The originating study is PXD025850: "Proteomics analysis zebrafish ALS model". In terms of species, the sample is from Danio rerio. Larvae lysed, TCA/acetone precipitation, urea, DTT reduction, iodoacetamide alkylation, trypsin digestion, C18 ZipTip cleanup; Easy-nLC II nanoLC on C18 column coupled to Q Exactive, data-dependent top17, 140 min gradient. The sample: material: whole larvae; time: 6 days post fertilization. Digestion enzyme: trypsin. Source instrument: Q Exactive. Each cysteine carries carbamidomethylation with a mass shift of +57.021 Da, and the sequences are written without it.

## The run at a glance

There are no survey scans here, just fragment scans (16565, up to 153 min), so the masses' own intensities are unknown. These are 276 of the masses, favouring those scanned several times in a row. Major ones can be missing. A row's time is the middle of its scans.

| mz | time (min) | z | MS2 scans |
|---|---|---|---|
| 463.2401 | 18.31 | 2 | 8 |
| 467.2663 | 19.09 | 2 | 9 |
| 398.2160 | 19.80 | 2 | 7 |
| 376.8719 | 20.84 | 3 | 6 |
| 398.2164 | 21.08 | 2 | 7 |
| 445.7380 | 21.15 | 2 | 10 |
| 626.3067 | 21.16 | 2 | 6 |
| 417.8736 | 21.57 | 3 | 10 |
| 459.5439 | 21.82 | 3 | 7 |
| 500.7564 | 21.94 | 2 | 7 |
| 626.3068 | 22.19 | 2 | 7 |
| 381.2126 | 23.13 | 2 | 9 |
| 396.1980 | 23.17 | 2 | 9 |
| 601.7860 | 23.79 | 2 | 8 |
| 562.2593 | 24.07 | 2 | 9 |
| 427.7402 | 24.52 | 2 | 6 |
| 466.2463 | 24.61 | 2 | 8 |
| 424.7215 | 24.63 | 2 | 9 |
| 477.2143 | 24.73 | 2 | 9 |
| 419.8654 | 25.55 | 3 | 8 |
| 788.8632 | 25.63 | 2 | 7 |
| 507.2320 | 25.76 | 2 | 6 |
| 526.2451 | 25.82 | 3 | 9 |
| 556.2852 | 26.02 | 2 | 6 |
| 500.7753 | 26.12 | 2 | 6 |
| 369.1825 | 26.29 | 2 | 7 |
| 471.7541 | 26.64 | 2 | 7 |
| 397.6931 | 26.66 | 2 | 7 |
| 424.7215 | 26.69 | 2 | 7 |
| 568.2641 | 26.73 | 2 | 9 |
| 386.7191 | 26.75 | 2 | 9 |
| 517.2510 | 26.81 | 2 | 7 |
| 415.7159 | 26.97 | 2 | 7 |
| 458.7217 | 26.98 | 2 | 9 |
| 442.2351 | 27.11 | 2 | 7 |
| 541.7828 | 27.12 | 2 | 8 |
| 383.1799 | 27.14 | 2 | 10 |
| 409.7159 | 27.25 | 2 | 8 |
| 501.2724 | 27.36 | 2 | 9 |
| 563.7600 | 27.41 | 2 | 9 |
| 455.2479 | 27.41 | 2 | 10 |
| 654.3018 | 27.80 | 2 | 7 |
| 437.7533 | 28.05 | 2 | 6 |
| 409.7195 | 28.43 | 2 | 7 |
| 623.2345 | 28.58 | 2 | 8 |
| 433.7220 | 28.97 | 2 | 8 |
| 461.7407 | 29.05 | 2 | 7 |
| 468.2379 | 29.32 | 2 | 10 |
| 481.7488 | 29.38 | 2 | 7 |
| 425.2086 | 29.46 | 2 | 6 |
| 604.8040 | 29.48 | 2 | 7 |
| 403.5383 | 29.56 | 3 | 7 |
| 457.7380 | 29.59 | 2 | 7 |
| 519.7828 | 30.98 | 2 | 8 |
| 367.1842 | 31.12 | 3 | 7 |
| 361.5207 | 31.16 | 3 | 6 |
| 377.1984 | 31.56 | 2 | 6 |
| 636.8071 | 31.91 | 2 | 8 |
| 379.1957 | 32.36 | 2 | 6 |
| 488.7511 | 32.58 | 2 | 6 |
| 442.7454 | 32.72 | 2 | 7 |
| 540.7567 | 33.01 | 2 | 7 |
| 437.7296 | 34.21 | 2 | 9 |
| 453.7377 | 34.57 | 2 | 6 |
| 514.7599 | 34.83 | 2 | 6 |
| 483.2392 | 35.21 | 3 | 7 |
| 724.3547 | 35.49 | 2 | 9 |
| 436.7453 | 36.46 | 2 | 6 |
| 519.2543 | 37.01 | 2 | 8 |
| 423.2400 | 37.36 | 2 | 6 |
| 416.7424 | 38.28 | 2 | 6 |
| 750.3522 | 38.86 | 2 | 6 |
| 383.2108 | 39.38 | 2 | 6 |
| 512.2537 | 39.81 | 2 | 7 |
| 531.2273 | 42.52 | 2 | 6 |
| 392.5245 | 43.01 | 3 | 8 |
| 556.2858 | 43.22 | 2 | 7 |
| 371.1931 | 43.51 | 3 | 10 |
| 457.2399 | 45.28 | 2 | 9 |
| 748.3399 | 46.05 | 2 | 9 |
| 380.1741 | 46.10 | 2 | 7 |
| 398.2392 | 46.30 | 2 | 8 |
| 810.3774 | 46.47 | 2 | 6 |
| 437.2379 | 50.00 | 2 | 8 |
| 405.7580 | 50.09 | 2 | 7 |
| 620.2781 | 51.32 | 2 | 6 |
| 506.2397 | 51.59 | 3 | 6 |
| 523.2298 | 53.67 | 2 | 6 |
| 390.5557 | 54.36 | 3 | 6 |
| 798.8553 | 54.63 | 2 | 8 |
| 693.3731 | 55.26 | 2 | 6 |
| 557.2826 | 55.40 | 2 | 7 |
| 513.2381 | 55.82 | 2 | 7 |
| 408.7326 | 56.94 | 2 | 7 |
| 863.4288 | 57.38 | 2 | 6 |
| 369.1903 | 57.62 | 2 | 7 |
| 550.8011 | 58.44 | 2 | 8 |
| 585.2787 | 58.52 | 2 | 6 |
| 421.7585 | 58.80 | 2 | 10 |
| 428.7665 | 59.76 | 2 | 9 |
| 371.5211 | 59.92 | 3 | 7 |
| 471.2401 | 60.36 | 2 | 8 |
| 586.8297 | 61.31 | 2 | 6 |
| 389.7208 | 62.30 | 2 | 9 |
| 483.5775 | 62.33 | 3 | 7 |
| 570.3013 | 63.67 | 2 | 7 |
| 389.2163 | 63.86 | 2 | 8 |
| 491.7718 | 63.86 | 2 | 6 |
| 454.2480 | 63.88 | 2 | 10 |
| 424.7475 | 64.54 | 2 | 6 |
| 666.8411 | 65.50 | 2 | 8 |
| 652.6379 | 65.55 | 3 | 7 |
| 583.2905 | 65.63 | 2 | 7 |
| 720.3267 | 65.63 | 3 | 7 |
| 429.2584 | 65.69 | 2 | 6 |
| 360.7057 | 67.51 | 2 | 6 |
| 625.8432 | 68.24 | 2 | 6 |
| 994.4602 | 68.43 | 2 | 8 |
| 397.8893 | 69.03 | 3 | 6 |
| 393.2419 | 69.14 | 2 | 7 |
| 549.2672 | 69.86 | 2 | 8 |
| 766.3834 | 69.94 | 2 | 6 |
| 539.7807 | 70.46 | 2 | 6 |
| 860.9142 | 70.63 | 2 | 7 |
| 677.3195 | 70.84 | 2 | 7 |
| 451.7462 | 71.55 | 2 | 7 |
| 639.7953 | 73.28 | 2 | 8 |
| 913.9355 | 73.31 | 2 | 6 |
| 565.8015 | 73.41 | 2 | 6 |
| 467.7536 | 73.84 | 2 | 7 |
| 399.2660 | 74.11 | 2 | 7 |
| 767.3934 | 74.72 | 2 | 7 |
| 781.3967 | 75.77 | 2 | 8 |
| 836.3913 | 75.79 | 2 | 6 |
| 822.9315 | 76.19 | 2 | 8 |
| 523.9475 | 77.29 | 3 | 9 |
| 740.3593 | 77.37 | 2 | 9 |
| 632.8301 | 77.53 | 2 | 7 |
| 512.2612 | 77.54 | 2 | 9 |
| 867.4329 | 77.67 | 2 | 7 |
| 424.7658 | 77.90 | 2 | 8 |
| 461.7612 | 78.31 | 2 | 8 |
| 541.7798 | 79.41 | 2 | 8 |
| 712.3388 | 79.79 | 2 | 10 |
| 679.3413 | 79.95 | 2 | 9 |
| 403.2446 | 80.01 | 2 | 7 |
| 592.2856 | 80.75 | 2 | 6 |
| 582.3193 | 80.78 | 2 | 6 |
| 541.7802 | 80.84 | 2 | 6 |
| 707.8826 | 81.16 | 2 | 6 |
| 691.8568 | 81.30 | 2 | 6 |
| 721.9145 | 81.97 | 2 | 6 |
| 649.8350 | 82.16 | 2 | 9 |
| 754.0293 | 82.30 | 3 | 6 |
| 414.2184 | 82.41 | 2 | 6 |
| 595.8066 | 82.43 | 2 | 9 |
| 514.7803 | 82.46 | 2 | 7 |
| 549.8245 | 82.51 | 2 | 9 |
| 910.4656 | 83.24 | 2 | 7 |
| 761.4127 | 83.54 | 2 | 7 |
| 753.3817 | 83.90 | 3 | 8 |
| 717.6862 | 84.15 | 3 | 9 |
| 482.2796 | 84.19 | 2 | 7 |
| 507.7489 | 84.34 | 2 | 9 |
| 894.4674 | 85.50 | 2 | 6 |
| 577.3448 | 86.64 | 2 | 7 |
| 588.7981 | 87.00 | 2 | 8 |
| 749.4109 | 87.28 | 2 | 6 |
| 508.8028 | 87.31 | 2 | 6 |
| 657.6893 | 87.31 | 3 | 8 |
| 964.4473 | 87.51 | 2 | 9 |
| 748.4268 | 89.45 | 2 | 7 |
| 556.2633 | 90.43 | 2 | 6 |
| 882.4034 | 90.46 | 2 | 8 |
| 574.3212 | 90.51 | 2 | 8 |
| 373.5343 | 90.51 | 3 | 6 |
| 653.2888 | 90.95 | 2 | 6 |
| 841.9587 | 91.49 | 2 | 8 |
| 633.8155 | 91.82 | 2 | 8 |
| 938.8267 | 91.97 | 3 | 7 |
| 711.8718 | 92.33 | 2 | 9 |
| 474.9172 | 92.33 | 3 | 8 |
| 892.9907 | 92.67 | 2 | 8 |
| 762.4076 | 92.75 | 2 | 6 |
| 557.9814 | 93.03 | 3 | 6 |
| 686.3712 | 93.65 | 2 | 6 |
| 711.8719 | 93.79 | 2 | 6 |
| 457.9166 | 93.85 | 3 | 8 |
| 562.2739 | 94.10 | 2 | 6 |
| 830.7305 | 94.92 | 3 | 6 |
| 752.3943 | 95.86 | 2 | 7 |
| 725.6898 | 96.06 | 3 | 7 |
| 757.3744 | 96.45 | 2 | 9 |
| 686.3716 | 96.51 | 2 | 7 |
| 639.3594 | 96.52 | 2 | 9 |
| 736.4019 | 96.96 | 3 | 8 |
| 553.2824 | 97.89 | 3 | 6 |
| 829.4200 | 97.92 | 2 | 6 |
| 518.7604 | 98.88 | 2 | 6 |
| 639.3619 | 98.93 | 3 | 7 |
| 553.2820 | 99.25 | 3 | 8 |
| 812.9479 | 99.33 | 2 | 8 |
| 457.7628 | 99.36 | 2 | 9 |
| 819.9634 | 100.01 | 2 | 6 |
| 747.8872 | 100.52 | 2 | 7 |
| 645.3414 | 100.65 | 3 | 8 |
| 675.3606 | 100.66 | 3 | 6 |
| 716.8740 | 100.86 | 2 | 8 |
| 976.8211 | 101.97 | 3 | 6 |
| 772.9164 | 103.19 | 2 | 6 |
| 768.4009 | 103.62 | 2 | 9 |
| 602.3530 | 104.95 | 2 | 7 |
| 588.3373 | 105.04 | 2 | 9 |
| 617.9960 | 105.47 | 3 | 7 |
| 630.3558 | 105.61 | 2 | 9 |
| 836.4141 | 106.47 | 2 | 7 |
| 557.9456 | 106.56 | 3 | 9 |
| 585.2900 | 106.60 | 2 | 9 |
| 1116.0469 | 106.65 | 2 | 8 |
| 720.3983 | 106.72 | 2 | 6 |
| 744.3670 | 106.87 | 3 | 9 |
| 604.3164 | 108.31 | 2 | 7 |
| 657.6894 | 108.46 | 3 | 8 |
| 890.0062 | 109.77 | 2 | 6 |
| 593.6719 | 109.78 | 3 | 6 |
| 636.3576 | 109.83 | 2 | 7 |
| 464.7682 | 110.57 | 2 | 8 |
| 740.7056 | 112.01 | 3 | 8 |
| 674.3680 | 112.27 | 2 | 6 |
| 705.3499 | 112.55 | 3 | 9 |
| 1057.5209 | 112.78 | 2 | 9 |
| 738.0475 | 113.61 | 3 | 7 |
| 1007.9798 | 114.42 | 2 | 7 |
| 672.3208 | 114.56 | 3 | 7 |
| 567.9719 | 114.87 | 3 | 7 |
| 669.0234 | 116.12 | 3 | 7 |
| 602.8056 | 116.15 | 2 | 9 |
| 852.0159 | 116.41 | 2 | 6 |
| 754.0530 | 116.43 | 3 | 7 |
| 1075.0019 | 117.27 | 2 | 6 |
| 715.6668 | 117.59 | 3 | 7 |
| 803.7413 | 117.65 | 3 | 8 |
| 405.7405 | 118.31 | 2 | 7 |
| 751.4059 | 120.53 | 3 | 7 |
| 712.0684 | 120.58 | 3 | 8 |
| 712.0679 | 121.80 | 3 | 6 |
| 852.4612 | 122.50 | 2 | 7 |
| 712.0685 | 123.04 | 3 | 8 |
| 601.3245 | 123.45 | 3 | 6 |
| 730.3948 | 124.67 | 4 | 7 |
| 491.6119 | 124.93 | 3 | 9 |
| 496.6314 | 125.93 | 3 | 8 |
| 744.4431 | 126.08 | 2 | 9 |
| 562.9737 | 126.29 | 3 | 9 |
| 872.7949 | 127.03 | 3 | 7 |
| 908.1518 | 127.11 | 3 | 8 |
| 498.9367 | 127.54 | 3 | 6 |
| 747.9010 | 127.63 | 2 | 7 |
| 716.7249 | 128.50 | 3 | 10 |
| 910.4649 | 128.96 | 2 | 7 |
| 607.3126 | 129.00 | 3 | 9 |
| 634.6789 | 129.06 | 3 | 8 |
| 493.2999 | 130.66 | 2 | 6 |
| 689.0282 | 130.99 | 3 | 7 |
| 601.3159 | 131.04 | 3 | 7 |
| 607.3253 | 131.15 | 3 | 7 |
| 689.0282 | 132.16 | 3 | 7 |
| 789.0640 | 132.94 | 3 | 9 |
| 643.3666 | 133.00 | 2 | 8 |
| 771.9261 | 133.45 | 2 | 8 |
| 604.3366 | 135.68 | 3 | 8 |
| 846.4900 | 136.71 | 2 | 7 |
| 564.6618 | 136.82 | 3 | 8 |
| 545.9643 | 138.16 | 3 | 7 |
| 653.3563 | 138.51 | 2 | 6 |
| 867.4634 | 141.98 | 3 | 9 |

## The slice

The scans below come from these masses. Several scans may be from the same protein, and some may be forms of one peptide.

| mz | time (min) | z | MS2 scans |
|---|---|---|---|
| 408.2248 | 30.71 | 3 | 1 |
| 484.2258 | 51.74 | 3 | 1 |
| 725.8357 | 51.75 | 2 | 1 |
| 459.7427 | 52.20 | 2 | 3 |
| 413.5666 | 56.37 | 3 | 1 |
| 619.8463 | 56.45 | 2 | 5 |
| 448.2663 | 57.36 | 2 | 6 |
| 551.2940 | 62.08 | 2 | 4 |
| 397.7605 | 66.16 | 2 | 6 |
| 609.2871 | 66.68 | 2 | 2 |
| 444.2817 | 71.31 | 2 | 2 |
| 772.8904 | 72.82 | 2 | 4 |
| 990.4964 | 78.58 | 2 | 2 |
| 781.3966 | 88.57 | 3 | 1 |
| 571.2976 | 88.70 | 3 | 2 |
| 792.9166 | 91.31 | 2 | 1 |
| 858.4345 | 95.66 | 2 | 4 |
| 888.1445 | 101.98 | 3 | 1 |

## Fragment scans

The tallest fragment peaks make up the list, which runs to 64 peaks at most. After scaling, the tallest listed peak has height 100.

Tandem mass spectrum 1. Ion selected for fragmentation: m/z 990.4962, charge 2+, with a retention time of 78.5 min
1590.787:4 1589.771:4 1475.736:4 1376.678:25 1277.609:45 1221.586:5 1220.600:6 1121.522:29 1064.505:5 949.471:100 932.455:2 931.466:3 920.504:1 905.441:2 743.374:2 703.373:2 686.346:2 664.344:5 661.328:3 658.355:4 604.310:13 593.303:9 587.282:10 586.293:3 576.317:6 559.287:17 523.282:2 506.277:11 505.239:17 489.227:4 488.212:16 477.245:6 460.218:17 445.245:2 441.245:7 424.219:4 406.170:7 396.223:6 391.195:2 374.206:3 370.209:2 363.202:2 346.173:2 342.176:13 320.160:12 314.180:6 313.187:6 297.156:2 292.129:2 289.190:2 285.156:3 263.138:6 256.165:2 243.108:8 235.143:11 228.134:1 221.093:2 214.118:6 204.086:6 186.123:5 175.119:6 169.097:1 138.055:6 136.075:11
ID: VYGANVVGVGDPSTASPSFR [secure]
Peak labels:
949.47	y9
1277.61	y13
1121.52	y11
1376.68	y14
505.24	b5
488.21	b5-NH3
604.31	b6
342.18	internal GANV
320.16	b3
506.28	y4
136.08	immonium Y
235.14	a2
587.28	b6-NH3
593.30	y5
243.11	internal GAN
406.17	internal YGAN
477.25	a5
175.12	y1
214.12	internal NV
263.14	b2
576.32	a6
1220.60	y12
313.19	internal NVV
186.12	internal NV-CO
664.34	y6
1064.51	y10
1590.79	y16 isotope
1475.74	y15
1589.77	y16
931.47	y9-H2O
586.29	b6-H2O
285.16	internal ANV
292.13	internal YGA
363.20	a4
391.20	b4
686.35	b7-NH3
703.37	b7
370.21	internal NVVG
743.37	b8-NH3
932.46	y9-NH3
221.09	internal YG
256.17	internal VVG

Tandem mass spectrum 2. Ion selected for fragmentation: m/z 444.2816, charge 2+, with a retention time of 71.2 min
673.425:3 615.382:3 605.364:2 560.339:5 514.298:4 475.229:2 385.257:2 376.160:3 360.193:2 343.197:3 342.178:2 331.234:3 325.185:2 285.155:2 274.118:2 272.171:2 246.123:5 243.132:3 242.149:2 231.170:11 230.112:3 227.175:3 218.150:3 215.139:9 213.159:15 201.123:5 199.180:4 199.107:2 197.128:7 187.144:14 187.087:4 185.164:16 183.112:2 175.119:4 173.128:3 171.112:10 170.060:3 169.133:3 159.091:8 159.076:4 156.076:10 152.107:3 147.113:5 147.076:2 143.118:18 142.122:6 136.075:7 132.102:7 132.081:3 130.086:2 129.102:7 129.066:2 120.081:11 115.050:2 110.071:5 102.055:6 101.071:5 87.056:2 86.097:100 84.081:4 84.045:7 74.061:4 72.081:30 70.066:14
ID: LTLTQLAK [secure]
Peak labels:
86.10	immonium L/I
187.14	a2
215.14	b2
197.13	b2-H2O
129.10	y1-H2O
84.05	immonium Q-NH3
201.12	y2-NH3
147.11	y1
101.07	immonium Q
560.34	y5
84.08	immonium K-NH3
74.06	immonium T
218.15	y2
673.43	y6
343.20	internal LTQ
331.23	y3
130.09	y1-NH3
325.19	internal LTQ-H2O

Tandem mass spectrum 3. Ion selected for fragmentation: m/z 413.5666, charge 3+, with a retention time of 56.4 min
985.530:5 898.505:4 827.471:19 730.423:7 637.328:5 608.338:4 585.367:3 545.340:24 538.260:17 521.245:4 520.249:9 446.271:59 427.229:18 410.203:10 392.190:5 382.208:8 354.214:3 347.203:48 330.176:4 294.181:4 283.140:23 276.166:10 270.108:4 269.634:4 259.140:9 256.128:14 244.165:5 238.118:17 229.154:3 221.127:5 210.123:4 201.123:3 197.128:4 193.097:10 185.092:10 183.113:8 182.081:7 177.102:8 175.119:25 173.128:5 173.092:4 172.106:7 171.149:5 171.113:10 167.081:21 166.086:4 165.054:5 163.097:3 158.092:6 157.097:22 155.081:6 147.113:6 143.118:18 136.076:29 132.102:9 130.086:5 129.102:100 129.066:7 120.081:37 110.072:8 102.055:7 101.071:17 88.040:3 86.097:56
ID: GVPSAPGQVVATR [secure]
Peak labels:
129.10	a2
446.27	y4
347.20	y3
175.12	y1
545.34	y5
283.14	internal PGQ
157.10	b2
167.08	internal PS-H2O
827.47	y8
143.12	internal VA-CO
101.07	immonium Q
238.12	internal PSA-H2O
538.26	internal PSAPGQ
256.13	internal PSA
185.09	internal PS
276.17	y2
410.20	internal PSAPG
171.11	internal VA
259.14	y2-NH3
382.21	internal PGQV
730.42	y7
155.08	internal PG
158.09	y1-NH3
197.13	internal VP
330.18	y3-NH3
898.51	y9
173.09	internal AT

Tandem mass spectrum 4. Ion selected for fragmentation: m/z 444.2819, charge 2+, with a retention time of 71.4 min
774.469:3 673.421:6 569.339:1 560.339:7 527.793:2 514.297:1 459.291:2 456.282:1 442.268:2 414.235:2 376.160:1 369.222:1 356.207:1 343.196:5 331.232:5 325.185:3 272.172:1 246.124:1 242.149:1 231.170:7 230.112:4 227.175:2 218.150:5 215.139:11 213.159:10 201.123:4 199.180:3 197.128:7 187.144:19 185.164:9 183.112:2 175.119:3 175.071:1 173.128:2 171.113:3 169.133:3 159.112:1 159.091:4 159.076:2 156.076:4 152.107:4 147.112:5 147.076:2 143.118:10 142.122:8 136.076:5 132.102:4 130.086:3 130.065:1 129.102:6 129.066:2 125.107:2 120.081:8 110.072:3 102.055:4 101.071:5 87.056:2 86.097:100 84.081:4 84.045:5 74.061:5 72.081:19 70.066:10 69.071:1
Same precursor as scan 2 and at about the same time. Shared peaks include that scan's b2, y1, y2, y3, y5 and y6.
ID: LTLTQLAK [secure]
Peak labels:
86.10	immonium L/I
187.14	a2
215.14	b2
560.34	y5
197.13	b2-H2O
673.42	y6
129.10	y1-H2O
84.05	immonium Q-NH3
343.20	internal LTQ
74.06	immonium T
101.07	immonium Q
147.11	y1
218.15	y2
331.23	y3
201.12	y2-NH3
230.11	internal TQ
84.08	immonium K-NH3
774.47	y7
325.19	internal LTQ-H2O
130.09	y1-NH3
459.29	y4
442.27	y4-NH3
414.24	internal TQLA
242.15	internal QL
456.28	internal LTQL

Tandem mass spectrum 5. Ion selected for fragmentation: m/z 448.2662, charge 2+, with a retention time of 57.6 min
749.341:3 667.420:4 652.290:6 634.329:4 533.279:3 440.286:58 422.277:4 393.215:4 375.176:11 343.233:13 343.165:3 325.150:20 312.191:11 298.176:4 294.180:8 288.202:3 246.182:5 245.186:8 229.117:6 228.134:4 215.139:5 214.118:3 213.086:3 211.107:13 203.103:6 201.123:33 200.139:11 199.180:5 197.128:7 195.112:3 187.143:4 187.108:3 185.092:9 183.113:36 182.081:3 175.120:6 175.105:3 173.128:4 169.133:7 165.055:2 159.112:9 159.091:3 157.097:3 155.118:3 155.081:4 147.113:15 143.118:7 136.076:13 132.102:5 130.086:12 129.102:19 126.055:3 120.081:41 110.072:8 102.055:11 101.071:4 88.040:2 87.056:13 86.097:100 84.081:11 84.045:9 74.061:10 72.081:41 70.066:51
ID: EVNIPPVK [secure]
Peak labels:
86.10	immonium L/I
440.29	y4
70.07	immonium P
72.08	immonium V
201.12	a2
325.15	b3-H2O
129.10	y1-H2O
147.11	y1
343.23	y3
211.11	b2-H2O
87.06	immonium N
130.09	y1-NH3
200.14	internal NI-CO
102.06	a1
84.08	immonium K-NH3
84.05	immonium E-H2O
294.18	internal PPV
169.13	internal PV-CO
197.13	internal PV
229.12	b2
246.18	y2
228.13	internal NI
422.28	y4-H2O
667.42	y6
214.12	internal VN
195.11	internal PP
343.17	b3

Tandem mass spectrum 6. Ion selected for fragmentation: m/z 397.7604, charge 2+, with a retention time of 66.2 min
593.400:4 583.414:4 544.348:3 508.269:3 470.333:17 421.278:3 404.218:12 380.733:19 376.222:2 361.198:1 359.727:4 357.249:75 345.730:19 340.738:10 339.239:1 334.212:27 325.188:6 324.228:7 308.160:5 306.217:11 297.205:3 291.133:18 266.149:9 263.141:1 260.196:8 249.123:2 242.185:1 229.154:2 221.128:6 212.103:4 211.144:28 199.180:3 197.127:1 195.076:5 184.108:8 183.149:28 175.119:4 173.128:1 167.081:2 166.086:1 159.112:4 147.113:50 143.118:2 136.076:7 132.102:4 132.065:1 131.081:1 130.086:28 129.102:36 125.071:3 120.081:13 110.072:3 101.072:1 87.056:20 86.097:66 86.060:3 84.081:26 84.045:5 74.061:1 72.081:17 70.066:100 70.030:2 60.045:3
ID: NPIIPLK [probable]
Peak labels:
70.07	immonium P
357.25	y3
86.10	immonium L/I
147.11	y1
129.10	y1-H2O
183.15	internal PI-CO
130.09	y1-NH3
211.14	internal PI
84.08	immonium K-NH3
87.06	a1
470.33	y4
340.74	y6++
260.20	y2
184.11	a2
324.23	internal PII
325.19	b3
195.08	b2-NH3
308.16	b3-NH3
212.10	b2
583.41	y5
421.28	internal PIIP
339.24	y3-H2O
242.19	y2-H2O

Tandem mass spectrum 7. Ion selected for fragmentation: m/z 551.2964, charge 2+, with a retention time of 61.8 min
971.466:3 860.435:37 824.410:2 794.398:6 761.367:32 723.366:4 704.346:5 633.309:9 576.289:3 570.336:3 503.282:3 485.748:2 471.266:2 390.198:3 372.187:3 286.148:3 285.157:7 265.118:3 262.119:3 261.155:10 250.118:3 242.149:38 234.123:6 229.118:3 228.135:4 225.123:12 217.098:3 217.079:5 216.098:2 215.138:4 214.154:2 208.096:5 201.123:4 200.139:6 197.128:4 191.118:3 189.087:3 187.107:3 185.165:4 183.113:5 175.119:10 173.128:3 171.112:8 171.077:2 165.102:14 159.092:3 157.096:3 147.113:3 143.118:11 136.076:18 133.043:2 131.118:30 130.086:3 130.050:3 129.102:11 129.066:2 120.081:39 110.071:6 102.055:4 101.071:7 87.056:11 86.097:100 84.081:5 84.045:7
ID: LQVGAGSWQR [secure]
Peak labels:
86.10	immonium L/I
242.15	b2
860.44	y8
761.37	y7
225.12	b2-NH3
129.10	internal VG-CO
175.12	y1
633.31	y5
285.16	internal QVG
101.07	immonium Q
84.05	immonium Q-NH3
200.14	internal QV-CO
704.35	y6
228.14	internal QV
971.47	y9-NH3
157.10	internal VG
286.15	y2-NH3
159.09	immonium W
576.29	y4
216.10	internal AGS
214.15	a2
129.07	internal GA
485.75	y9-H2O++

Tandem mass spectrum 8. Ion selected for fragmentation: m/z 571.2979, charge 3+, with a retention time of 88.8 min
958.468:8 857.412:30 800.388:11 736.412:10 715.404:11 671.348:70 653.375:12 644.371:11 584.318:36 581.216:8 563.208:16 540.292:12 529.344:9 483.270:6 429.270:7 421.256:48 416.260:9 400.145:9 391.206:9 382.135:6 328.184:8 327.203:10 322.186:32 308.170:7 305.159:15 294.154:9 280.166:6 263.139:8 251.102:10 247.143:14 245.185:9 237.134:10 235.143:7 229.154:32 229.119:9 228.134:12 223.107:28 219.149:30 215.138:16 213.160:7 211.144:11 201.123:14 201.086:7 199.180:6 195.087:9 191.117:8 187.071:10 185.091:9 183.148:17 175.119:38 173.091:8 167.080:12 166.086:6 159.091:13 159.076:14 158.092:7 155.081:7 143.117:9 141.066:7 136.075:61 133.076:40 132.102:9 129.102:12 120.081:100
ID: FVVHGLTTGESYVFR [secure]
Peak labels:
120.08	immonium F
671.35	y5
136.08	immonium Y
421.26	y3
175.12	y1
584.32	y4
322.19	y2
219.15	a2
857.41	y7
223.11	internal SY-CO
215.14	internal LT
305.16	y2-NH3
247.14	b2
159.08	internal TG
653.38	b6
540.29	b5
800.39	y6
251.10	internal SY
187.07	internal GE
736.41	b7-H2O
237.13	internal VH
294.15	internal VHG
195.09	internal HG
263.14	internal YV
958.47	y8
141.07	internal TG-H2O
235.14	internal YV-CO
158.09	y1-NH3
308.17	internal HGL
483.27	b4

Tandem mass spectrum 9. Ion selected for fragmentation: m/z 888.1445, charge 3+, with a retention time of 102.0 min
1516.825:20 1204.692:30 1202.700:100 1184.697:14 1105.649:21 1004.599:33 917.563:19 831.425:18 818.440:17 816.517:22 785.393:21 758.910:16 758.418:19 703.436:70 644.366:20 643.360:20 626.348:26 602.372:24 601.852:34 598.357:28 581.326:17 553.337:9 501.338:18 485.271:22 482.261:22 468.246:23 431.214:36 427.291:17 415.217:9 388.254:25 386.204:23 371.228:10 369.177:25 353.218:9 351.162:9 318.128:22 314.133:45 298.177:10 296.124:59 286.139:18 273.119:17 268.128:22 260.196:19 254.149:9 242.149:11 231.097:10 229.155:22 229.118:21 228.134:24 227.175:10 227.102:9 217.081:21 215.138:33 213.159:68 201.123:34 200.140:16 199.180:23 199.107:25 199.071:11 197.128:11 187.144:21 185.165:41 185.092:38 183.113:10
ID: VLSANIYGISEPSEPTSTITTLQLK [secure]
Peak labels:
1202.70	y11
703.44	y6
213.16	b2
296.12	internal SEP-H2O
314.13	internal SEP
185.17	a2
185.09	internal PS
601.85	y11++
201.12	internal LS
215.14	internal TI
1004.60	y9
598.36	b6
199.11	internal PT
388.25	y3
228.13	internal NI
468.25	b5-NH3
386.20	internal LSAN
485.27	b5
268.13	internal PTS-H2O
816.52	y7
217.08	internal SE
1105.65	y10
187.14	internal TI-CO
917.56	y8
260.20	y2
758.42	y14++
286.14	internal PTS
501.34	y4
818.44	b8
581.33	b6-NH3
273.12	internal SAN
200.14	internal NI-CO
1184.70	y11-H2O
197.13	internal TI-H2O
199.07	internal SE-H2O
242.15	internal LQ
183.11	internal LS-H2O
371.23	b4
353.22	b4-H2O
227.10	internal EP

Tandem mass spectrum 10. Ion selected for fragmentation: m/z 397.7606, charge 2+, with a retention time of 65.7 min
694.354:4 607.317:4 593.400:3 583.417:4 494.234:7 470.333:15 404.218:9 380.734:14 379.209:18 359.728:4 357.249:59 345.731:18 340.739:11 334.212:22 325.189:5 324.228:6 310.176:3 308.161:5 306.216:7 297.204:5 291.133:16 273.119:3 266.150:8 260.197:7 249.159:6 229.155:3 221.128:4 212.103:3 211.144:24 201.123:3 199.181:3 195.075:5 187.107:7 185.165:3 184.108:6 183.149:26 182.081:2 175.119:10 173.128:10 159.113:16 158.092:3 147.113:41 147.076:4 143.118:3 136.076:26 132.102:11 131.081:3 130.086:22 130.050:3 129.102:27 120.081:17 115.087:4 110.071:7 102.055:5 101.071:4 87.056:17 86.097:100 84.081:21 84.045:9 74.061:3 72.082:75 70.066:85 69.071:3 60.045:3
The same precursor as scan 6 and at about the same time. The peaks in common include scan 6's b2, b3, y1, y2, y3, y4, y5 and y6++.
ID: NPIIPLK [probable]
Peak labels:
86.10	immonium L/I
70.07	immonium P
357.25	y3
147.11	y1
129.10	y1-H2O
183.15	internal PI-CO
211.14	internal PI
130.09	y1-NH3
84.08	immonium K-NH3
87.06	a1
470.33	y4
340.74	y6++
260.20	y2
324.23	internal PII
184.11	a2
195.08	b2-NH3
308.16	b3-NH3
325.19	b3
583.42	y5
212.10	b2

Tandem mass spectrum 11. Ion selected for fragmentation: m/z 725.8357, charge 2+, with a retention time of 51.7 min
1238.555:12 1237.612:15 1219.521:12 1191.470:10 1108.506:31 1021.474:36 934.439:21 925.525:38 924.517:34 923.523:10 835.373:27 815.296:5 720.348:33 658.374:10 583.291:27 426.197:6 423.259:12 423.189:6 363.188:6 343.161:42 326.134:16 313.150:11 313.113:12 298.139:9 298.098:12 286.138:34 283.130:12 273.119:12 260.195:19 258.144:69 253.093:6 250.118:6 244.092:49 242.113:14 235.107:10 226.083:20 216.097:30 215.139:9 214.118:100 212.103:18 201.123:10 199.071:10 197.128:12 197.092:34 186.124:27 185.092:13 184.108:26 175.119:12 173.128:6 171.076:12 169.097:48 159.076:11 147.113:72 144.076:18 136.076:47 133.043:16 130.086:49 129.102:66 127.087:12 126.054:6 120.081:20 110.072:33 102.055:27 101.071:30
ID: VNESSVDHCYLK [secure]
Peak labels:
214.12	b2
147.11	y1
129.10	y1-H2O
244.09	internal NE
130.09	y1-NH3
136.08	immonium Y
343.16	b3
1021.47	y8
197.09	b2-NH3
720.35	y5
110.07	immonium H
1108.51	y9
216.10	internal NE-CO
583.29	y4
186.12	a2
102.06	immonium E
835.37	y6
934.44	y7
226.08	internal NE-H2O
260.20	y2
326.13	b3-NH3
133.04	immonium C(cam)
298.10	internal HC
423.26	y3
1191.47	b10
253.09	internal DH

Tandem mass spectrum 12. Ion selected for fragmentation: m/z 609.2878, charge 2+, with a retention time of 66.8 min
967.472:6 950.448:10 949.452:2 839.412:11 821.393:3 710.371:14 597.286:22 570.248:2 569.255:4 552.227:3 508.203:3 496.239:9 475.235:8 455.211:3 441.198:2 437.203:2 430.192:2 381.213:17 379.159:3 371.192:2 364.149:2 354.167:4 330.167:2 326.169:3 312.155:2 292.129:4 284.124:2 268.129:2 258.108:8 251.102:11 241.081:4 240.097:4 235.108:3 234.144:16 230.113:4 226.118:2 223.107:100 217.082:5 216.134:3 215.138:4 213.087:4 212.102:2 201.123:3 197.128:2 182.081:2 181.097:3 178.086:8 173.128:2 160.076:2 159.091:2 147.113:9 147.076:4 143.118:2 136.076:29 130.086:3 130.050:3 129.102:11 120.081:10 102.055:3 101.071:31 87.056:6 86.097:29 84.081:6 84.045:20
ID: SYQEITDFSK [secure]
Peak labels:
223.11	a2
101.07	immonium Q
136.08	immonium Y
86.10	immonium L/I
597.29	y5
84.05	immonium E-H2O
381.21	y3
234.14	y2
710.37	y6
251.10	b2
839.41	y7
129.10	y1-H2O
120.08	immonium F
950.45	y8-NH3
496.24	y4
147.11	y1
258.11	internal QE
475.24	y8-H2O++
84.08	immonium K-NH3
967.47	y8
217.08	internal TD
215.14	internal IT
240.10	internal QE-H2O
292.13	internal YQ
230.11	internal QE-CO
130.09	y1-NH3
379.16	b3
216.13	y2-H2O
235.11	internal FS
508.20	b4
102.06	immonium E
364.15	internal TDF
330.17	internal ITD
197.13	internal IT-H2O
949.45	y8-H2O
371.19	internal QEI
312.16	internal ITD-H2O

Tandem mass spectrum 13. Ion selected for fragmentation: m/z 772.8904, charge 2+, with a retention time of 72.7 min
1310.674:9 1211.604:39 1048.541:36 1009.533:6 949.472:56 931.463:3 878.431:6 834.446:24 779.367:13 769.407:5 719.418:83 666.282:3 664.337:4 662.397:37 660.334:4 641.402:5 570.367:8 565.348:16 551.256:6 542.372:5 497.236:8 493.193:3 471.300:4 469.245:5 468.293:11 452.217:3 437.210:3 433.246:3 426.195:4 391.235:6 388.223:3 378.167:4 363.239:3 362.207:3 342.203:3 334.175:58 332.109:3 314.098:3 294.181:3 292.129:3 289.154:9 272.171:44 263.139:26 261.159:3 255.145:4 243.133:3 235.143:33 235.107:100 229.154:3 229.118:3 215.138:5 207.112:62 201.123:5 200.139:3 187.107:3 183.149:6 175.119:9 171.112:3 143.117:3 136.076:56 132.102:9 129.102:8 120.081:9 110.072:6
ID: AYVYVDDGPPPVPR [secure]
Peak labels:
235.11	b2
719.42	y7
207.11	a2
334.18	b3
949.47	y9
136.08	immonium Y
272.17	y2
1211.60	y11
662.40	y6
1048.54	y10
235.14	internal YV-CO
263.14	internal YV
834.45	y8
565.35	y5
468.29	y4
175.12	y1
1310.67	y12
497.24	b4
391.24	internal PPPV
469.25	a4
378.17	internal YVD
255.15	y2-NH3
931.46	y9-H2O
294.18	internal PPV
362.21	internal VYV
493.19	internal YVDD

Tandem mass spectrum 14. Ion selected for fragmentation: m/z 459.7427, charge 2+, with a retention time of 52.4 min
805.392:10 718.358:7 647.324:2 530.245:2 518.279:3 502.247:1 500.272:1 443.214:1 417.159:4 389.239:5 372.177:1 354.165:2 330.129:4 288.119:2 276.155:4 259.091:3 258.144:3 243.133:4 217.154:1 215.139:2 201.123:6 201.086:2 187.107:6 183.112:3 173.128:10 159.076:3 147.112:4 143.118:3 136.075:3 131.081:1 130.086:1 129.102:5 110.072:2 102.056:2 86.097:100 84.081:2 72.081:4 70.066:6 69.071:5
ID: ISAEELEK [secure]
Peak labels:
86.10	immonium L/I
173.13	a2
805.39	y7
718.36	y6
201.12	b2
389.24	y3
129.10	y1-H2O
276.16	y2
243.13	internal EL
330.13	internal AEE
147.11	y1
417.16	internal SAEE
258.14	y2-H2O
518.28	y4
159.08	internal SA
259.09	internal EE
183.11	b2-H2O
288.12	internal SAE
201.09	internal AE
102.06	immonium E
84.08	immonium K-NH3
530.25	b5
647.32	y5
215.14	internal EL-CO
354.17	internal EEL-H2O
500.27	y4-H2O
130.09	y1-NH3
131.08	internal SA-CO
372.18	internal EEL
502.25	a5
443.21	internal AEEL

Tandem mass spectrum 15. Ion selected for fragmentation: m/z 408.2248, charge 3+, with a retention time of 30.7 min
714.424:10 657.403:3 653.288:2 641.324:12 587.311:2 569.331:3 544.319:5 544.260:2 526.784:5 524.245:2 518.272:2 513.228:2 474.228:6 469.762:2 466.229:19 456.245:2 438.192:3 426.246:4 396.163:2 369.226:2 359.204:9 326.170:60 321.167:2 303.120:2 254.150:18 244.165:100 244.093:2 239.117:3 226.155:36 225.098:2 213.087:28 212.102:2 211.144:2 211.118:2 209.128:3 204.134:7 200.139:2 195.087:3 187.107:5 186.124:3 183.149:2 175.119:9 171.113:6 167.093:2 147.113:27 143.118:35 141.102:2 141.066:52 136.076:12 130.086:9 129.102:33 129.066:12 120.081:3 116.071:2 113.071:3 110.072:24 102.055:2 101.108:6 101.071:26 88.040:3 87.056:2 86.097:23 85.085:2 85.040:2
ID: AVNSHGIGKPSR [secure]
Peak labels:
143.12	a2
110.07	immonium H
86.10	immonium L/I
714.42	y7
359.20	y3
175.12	y1
171.11	b2
101.11	immonium K
526.78	y10++
544.32	y5
426.25	y8++
657.40	y6
518.27	y10-NH3++
87.06	immonium N
469.76	y9++
396.16	internal NSHG

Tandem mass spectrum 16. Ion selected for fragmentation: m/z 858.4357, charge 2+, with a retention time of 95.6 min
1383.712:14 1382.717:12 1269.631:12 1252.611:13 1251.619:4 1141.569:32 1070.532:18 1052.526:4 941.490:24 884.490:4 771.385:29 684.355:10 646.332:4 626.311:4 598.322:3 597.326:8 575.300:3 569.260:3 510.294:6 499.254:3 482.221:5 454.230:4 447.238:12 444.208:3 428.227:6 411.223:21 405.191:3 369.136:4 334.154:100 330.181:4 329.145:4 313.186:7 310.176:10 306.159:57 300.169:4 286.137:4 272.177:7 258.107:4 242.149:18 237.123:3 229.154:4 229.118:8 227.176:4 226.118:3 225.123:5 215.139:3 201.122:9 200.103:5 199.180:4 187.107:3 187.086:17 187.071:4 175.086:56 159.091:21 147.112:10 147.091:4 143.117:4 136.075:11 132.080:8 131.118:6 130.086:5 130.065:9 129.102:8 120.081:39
ID: FWLQAEGISSSVTYK [secure]
Peak labels:
334.15	b2
306.16	a2
120.08	immonium F
1141.57	y11
771.39	y7
941.49	y9
411.22	y3
159.09	immonium W
242.15	internal LQ
1070.53	y10
1383.71	y13 isotope
1252.61	y12-NH3
1382.72	y13
447.24	b3
1269.63	y12
136.08	immonium Y
310.18	y2
684.36	y6
147.11	y1
201.12	internal IS
597.33	y5
129.10	y1-H2O
313.19	internal LQA
272.18	internal WL-CO
428.23	internal WLQ
510.29	y4
130.09	y1-NH3
200.10	internal QA
258.11	internal AEG
187.07	internal EG
626.31	y12-H2O++
300.17	internal WL
329.15	internal QAE
646.33	b5
1251.62	y12-H2O
1052.53	y10-H2O
187.11	internal SV
575.30	b4

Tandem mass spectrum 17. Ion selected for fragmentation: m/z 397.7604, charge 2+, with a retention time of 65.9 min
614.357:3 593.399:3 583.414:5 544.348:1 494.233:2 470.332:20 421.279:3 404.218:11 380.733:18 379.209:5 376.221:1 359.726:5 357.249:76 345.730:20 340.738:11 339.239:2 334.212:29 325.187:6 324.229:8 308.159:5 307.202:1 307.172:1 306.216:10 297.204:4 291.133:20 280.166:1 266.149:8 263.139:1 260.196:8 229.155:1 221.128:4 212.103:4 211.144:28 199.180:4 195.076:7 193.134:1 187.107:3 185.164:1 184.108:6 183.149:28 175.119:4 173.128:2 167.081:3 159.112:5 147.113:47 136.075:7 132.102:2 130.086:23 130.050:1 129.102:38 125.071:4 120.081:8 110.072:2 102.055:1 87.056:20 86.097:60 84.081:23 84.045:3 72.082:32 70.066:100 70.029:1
The same precursor as scan 6 and at about the same time. Shared peaks include scan 6's b2, b3, y1, y2, y3, y4, y5 and y6++.
ID: NPIIPLK [probable]
Peak labels:
70.07	immonium P
357.25	y3
86.10	immonium L/I
147.11	y1
129.10	y1-H2O
183.15	internal PI-CO
211.14	internal PI
84.08	immonium K-NH3
130.09	y1-NH3
470.33	y4
87.06	a1
340.74	y6++
260.20	y2
324.23	internal PII
195.08	b2-NH3
184.11	a2
325.19	b3
308.16	b3-NH3
583.41	y5
212.10	b2
421.28	internal PIIP
339.24	y3-H2O

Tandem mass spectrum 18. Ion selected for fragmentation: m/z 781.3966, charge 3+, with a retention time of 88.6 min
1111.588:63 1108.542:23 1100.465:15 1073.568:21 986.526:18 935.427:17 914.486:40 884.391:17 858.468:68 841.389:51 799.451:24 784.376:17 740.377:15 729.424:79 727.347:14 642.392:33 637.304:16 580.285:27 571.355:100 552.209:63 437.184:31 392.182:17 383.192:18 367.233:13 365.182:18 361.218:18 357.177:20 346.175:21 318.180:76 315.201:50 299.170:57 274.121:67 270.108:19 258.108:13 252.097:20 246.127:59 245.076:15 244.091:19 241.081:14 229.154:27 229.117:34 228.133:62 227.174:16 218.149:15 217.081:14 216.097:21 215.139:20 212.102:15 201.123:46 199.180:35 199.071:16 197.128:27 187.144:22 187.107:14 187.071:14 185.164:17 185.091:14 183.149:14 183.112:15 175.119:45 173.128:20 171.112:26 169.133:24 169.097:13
ID: VQAINELGLSDESQESAPLSVR [probable]
Peak labels:
571.36	y5
729.42	y7
858.47	y8
228.13	b2
299.17	b3
175.12	y1
642.39	y6
357.18	internal INE
986.53	y9
361.22	y3

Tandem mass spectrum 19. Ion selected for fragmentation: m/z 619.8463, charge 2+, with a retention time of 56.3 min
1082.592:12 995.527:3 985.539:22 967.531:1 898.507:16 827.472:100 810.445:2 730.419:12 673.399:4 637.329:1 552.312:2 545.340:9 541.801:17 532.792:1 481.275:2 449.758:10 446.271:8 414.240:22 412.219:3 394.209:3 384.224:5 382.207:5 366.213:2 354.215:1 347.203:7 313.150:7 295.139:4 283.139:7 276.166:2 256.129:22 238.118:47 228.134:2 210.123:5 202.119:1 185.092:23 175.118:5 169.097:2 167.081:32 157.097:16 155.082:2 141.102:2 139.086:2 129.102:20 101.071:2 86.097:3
The same neutral mass as scan 3, at another charge and at about the same time. The peaks in common include scan 3's y1, y2, y3, y4, y5, y7, y8 and y9.
ID: GVPSAPGQVVATR [secure]
Peak labels:
827.47	y8
238.12	internal PSA-H2O
167.08	internal PS-H2O
185.09	internal PS
414.24	y8++
256.13	internal PSA
985.54	y10
129.10	a2
541.80	y11++
157.10	b2
898.51	y9
1082.59	y11
730.42	y7
449.76	y9++
545.34	y5
446.27	y4
283.14	internal PGQ
347.20	y3
313.15	internal SAPG
175.12	y1
384.22	a5
382.21	internal PGQV
673.40	y6
412.22	b5
394.21	b5-H2O
481.28	internal PGQVV
139.09	b2-H2O
810.45	y8-NH3
276.17	y2
228.13	internal QV
155.08	internal PG
141.10	internal AP-CO
169.10	internal AP
552.31	internal PGQVVA
101.07	immonium Q
532.79	y11-H2O++
967.53	y10-H2O

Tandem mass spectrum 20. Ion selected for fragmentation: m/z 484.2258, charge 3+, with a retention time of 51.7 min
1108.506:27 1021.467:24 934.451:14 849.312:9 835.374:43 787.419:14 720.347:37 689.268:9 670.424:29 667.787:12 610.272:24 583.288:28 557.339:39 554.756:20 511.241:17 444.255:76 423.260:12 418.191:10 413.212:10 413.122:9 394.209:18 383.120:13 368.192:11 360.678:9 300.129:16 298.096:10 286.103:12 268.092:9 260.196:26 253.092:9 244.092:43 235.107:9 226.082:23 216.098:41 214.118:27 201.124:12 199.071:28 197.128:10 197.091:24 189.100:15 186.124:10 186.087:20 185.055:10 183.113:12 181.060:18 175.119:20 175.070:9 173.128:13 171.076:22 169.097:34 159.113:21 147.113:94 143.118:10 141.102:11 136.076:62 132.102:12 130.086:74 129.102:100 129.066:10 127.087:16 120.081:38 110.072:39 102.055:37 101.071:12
Same neutral mass as scan 11, at another charge and at about the same time. Shared peaks include scan 11's y2, y3, y4, y5, y6, y7, y8 and y9.
ID: VNESSVDHCYLK [secure]
Peak labels:
129.10	y1-H2O
147.11	y1
130.09	y1-NH3
136.08	immonium Y
244.09	internal NE
835.37	y6
216.10	internal NE-CO
110.07	immonium H
102.06	immonium E
720.35	y5
583.29	y4
1108.51	y9
214.12	b2
260.20	y2
1021.47	y8
197.09	b2-NH3
610.27	y10-H2O++
226.08	internal NE-H2O
554.76	y9++
511.24	y8++
934.45	y7
423.26	y3
667.79	y11-NH3++
186.12	a2
298.10	internal HC
418.19	y6++
175.07	internal SS
360.68	y5++
413.12	internal DHC
253.09	internal DH

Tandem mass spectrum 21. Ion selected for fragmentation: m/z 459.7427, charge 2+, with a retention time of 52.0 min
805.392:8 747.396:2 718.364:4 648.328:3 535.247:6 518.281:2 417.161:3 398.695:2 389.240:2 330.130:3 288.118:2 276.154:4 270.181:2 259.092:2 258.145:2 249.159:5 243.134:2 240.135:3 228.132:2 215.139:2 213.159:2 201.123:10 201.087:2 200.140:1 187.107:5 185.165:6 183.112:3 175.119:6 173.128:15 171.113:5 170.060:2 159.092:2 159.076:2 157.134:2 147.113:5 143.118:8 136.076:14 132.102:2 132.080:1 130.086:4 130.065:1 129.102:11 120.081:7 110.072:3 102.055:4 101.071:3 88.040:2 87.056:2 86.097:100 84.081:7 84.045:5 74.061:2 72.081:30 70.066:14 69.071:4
Same precursor as scan 14 and at about the same time. The peaks in common include scan 14's b2, y1, y2, y3, y4, y6 and y7.
ID: ISAEELEK [secure]
Peak labels:
86.10	immonium L/I
173.13	a2
129.10	y1-H2O
201.12	b2
805.39	y7
84.08	immonium K-NH3
147.11	y1
84.05	immonium E-H2O
718.36	y6
130.09	y1-NH3
102.06	immonium E
276.15	y2
183.11	b2-H2O
330.13	internal AEE
417.16	internal SAEE
389.24	y3
258.15	y2-H2O
159.08	internal SA
243.13	internal EL
215.14	internal EL-CO
201.09	internal AE
518.28	y4
288.12	internal SAE
259.09	internal EE

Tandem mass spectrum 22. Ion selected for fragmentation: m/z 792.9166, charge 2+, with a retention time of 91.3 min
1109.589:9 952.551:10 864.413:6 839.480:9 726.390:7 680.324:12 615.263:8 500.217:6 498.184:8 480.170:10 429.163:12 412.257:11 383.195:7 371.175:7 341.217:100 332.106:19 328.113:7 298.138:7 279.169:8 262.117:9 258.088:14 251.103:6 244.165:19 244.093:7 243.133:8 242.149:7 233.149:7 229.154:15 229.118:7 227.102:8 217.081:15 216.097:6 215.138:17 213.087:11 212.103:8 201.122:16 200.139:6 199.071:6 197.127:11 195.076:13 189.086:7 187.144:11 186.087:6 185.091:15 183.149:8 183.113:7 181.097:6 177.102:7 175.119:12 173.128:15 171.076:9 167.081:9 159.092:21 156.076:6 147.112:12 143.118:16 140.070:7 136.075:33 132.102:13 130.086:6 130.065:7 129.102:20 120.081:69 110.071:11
ID: ETDTSVLIQWAPPK [secure]
Peak labels:
341.22	y3
159.09	immonium W
129.10	y1-H2O
244.17	y2
147.11	y1
429.16	b4-H2O
412.26	y4
213.09	b2-H2O
952.55	y8
839.48	y7
615.26	b6-H2O
328.11	b3-H2O
726.39	y6
130.09	y1-NH3

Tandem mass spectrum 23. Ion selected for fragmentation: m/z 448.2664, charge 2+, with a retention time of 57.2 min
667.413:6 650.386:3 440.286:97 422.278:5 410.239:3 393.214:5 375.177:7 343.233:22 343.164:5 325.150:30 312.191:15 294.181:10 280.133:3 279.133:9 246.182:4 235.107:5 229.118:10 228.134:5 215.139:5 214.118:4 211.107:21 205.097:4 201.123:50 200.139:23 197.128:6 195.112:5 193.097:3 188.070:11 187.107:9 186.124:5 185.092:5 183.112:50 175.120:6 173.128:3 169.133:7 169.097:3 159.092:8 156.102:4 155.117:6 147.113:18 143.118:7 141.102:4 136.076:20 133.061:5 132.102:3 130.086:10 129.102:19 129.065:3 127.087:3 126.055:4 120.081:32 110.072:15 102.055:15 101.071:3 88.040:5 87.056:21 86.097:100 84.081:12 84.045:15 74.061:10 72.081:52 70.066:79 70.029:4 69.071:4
Same precursor as scan 5 and at about the same time. The peaks in common include that scan's b2, b3, y1, y2, y3, y4 and y6.
ID: EVNIPPVK [secure]
Peak labels:
86.10	immonium L/I
440.29	y4
70.07	immonium P
72.08	immonium V
201.12	a2
325.15	b3-H2O
200.14	internal NI-CO
343.23	y3
211.11	b2-H2O
87.06	immonium N
129.10	y1-H2O
147.11	y1
102.06	a1
84.05	immonium E-H2O
84.08	immonium K-NH3
130.09	y1-NH3
294.18	internal PPV
229.12	b2
169.13	internal PV-CO
667.41	y6
197.13	internal PV
186.12	internal VN-CO
228.13	internal NI
343.16	b3
422.28	y4-H2O
195.11	internal PP
246.18	y2
214.12	internal VN
650.39	y6-NH3

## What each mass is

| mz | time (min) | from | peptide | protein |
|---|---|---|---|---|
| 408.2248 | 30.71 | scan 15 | AVNSHGIGKPSR | myom2b |
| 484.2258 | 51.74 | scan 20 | VNESSVDHCYLK | myom2b |
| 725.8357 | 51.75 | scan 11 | VNESSVDHCYLK | myom2b |
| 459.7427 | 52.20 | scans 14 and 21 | ISAEELEK | myom2b |
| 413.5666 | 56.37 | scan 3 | GVPSAPGQVVATR | myom2b |
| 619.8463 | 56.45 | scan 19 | GVPSAPGQVVATR | myom2b |
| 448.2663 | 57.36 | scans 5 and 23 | EVNIPPVK | myom2b |
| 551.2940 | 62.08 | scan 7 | LQVGAGSWQR | myom2b |
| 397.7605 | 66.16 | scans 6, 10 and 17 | NPIIPLK | myom2b |
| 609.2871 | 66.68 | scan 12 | SYQEITDFSK | myom2b |
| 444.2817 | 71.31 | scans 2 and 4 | LTLTQLAK | myom2b |
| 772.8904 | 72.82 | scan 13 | AYVYVDDGPPPVPR | myom2b |
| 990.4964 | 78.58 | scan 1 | VYGANVVGVGDPSTASPSFR | myom2b |
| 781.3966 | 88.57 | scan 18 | VQAINELGLSDESQESAPLSVR | myom2b |
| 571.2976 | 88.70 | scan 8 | FVVHGLTTGESYVFR | myom2b |
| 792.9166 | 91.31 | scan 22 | ETDTSVLIQWAPPK | myom2b |
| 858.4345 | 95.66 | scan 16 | FWLQAEGISSSVTYK | myom2b |
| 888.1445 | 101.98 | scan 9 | VLSANIYGISEPSEPTSTITTLQLK | myom2b |

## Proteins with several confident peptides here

- Scans 1, 2, 3, 4, 5, 6, 7, 8, 9, 10, 11, 12, 13, 14, 15, 16, 17, 18, 19, 20, 21, 22 and 23: 16 peptides of Myomesin-2 isoform X1 (myom2b, A0AC58H3X5). These scans cover residues 297-304, 325-338, 416-427, 506-515, 542-593, 626-662, 716-723, 742-761, 819-830, 904-913, 955-962, 972-978 and 993-1007 of its 1465 residues.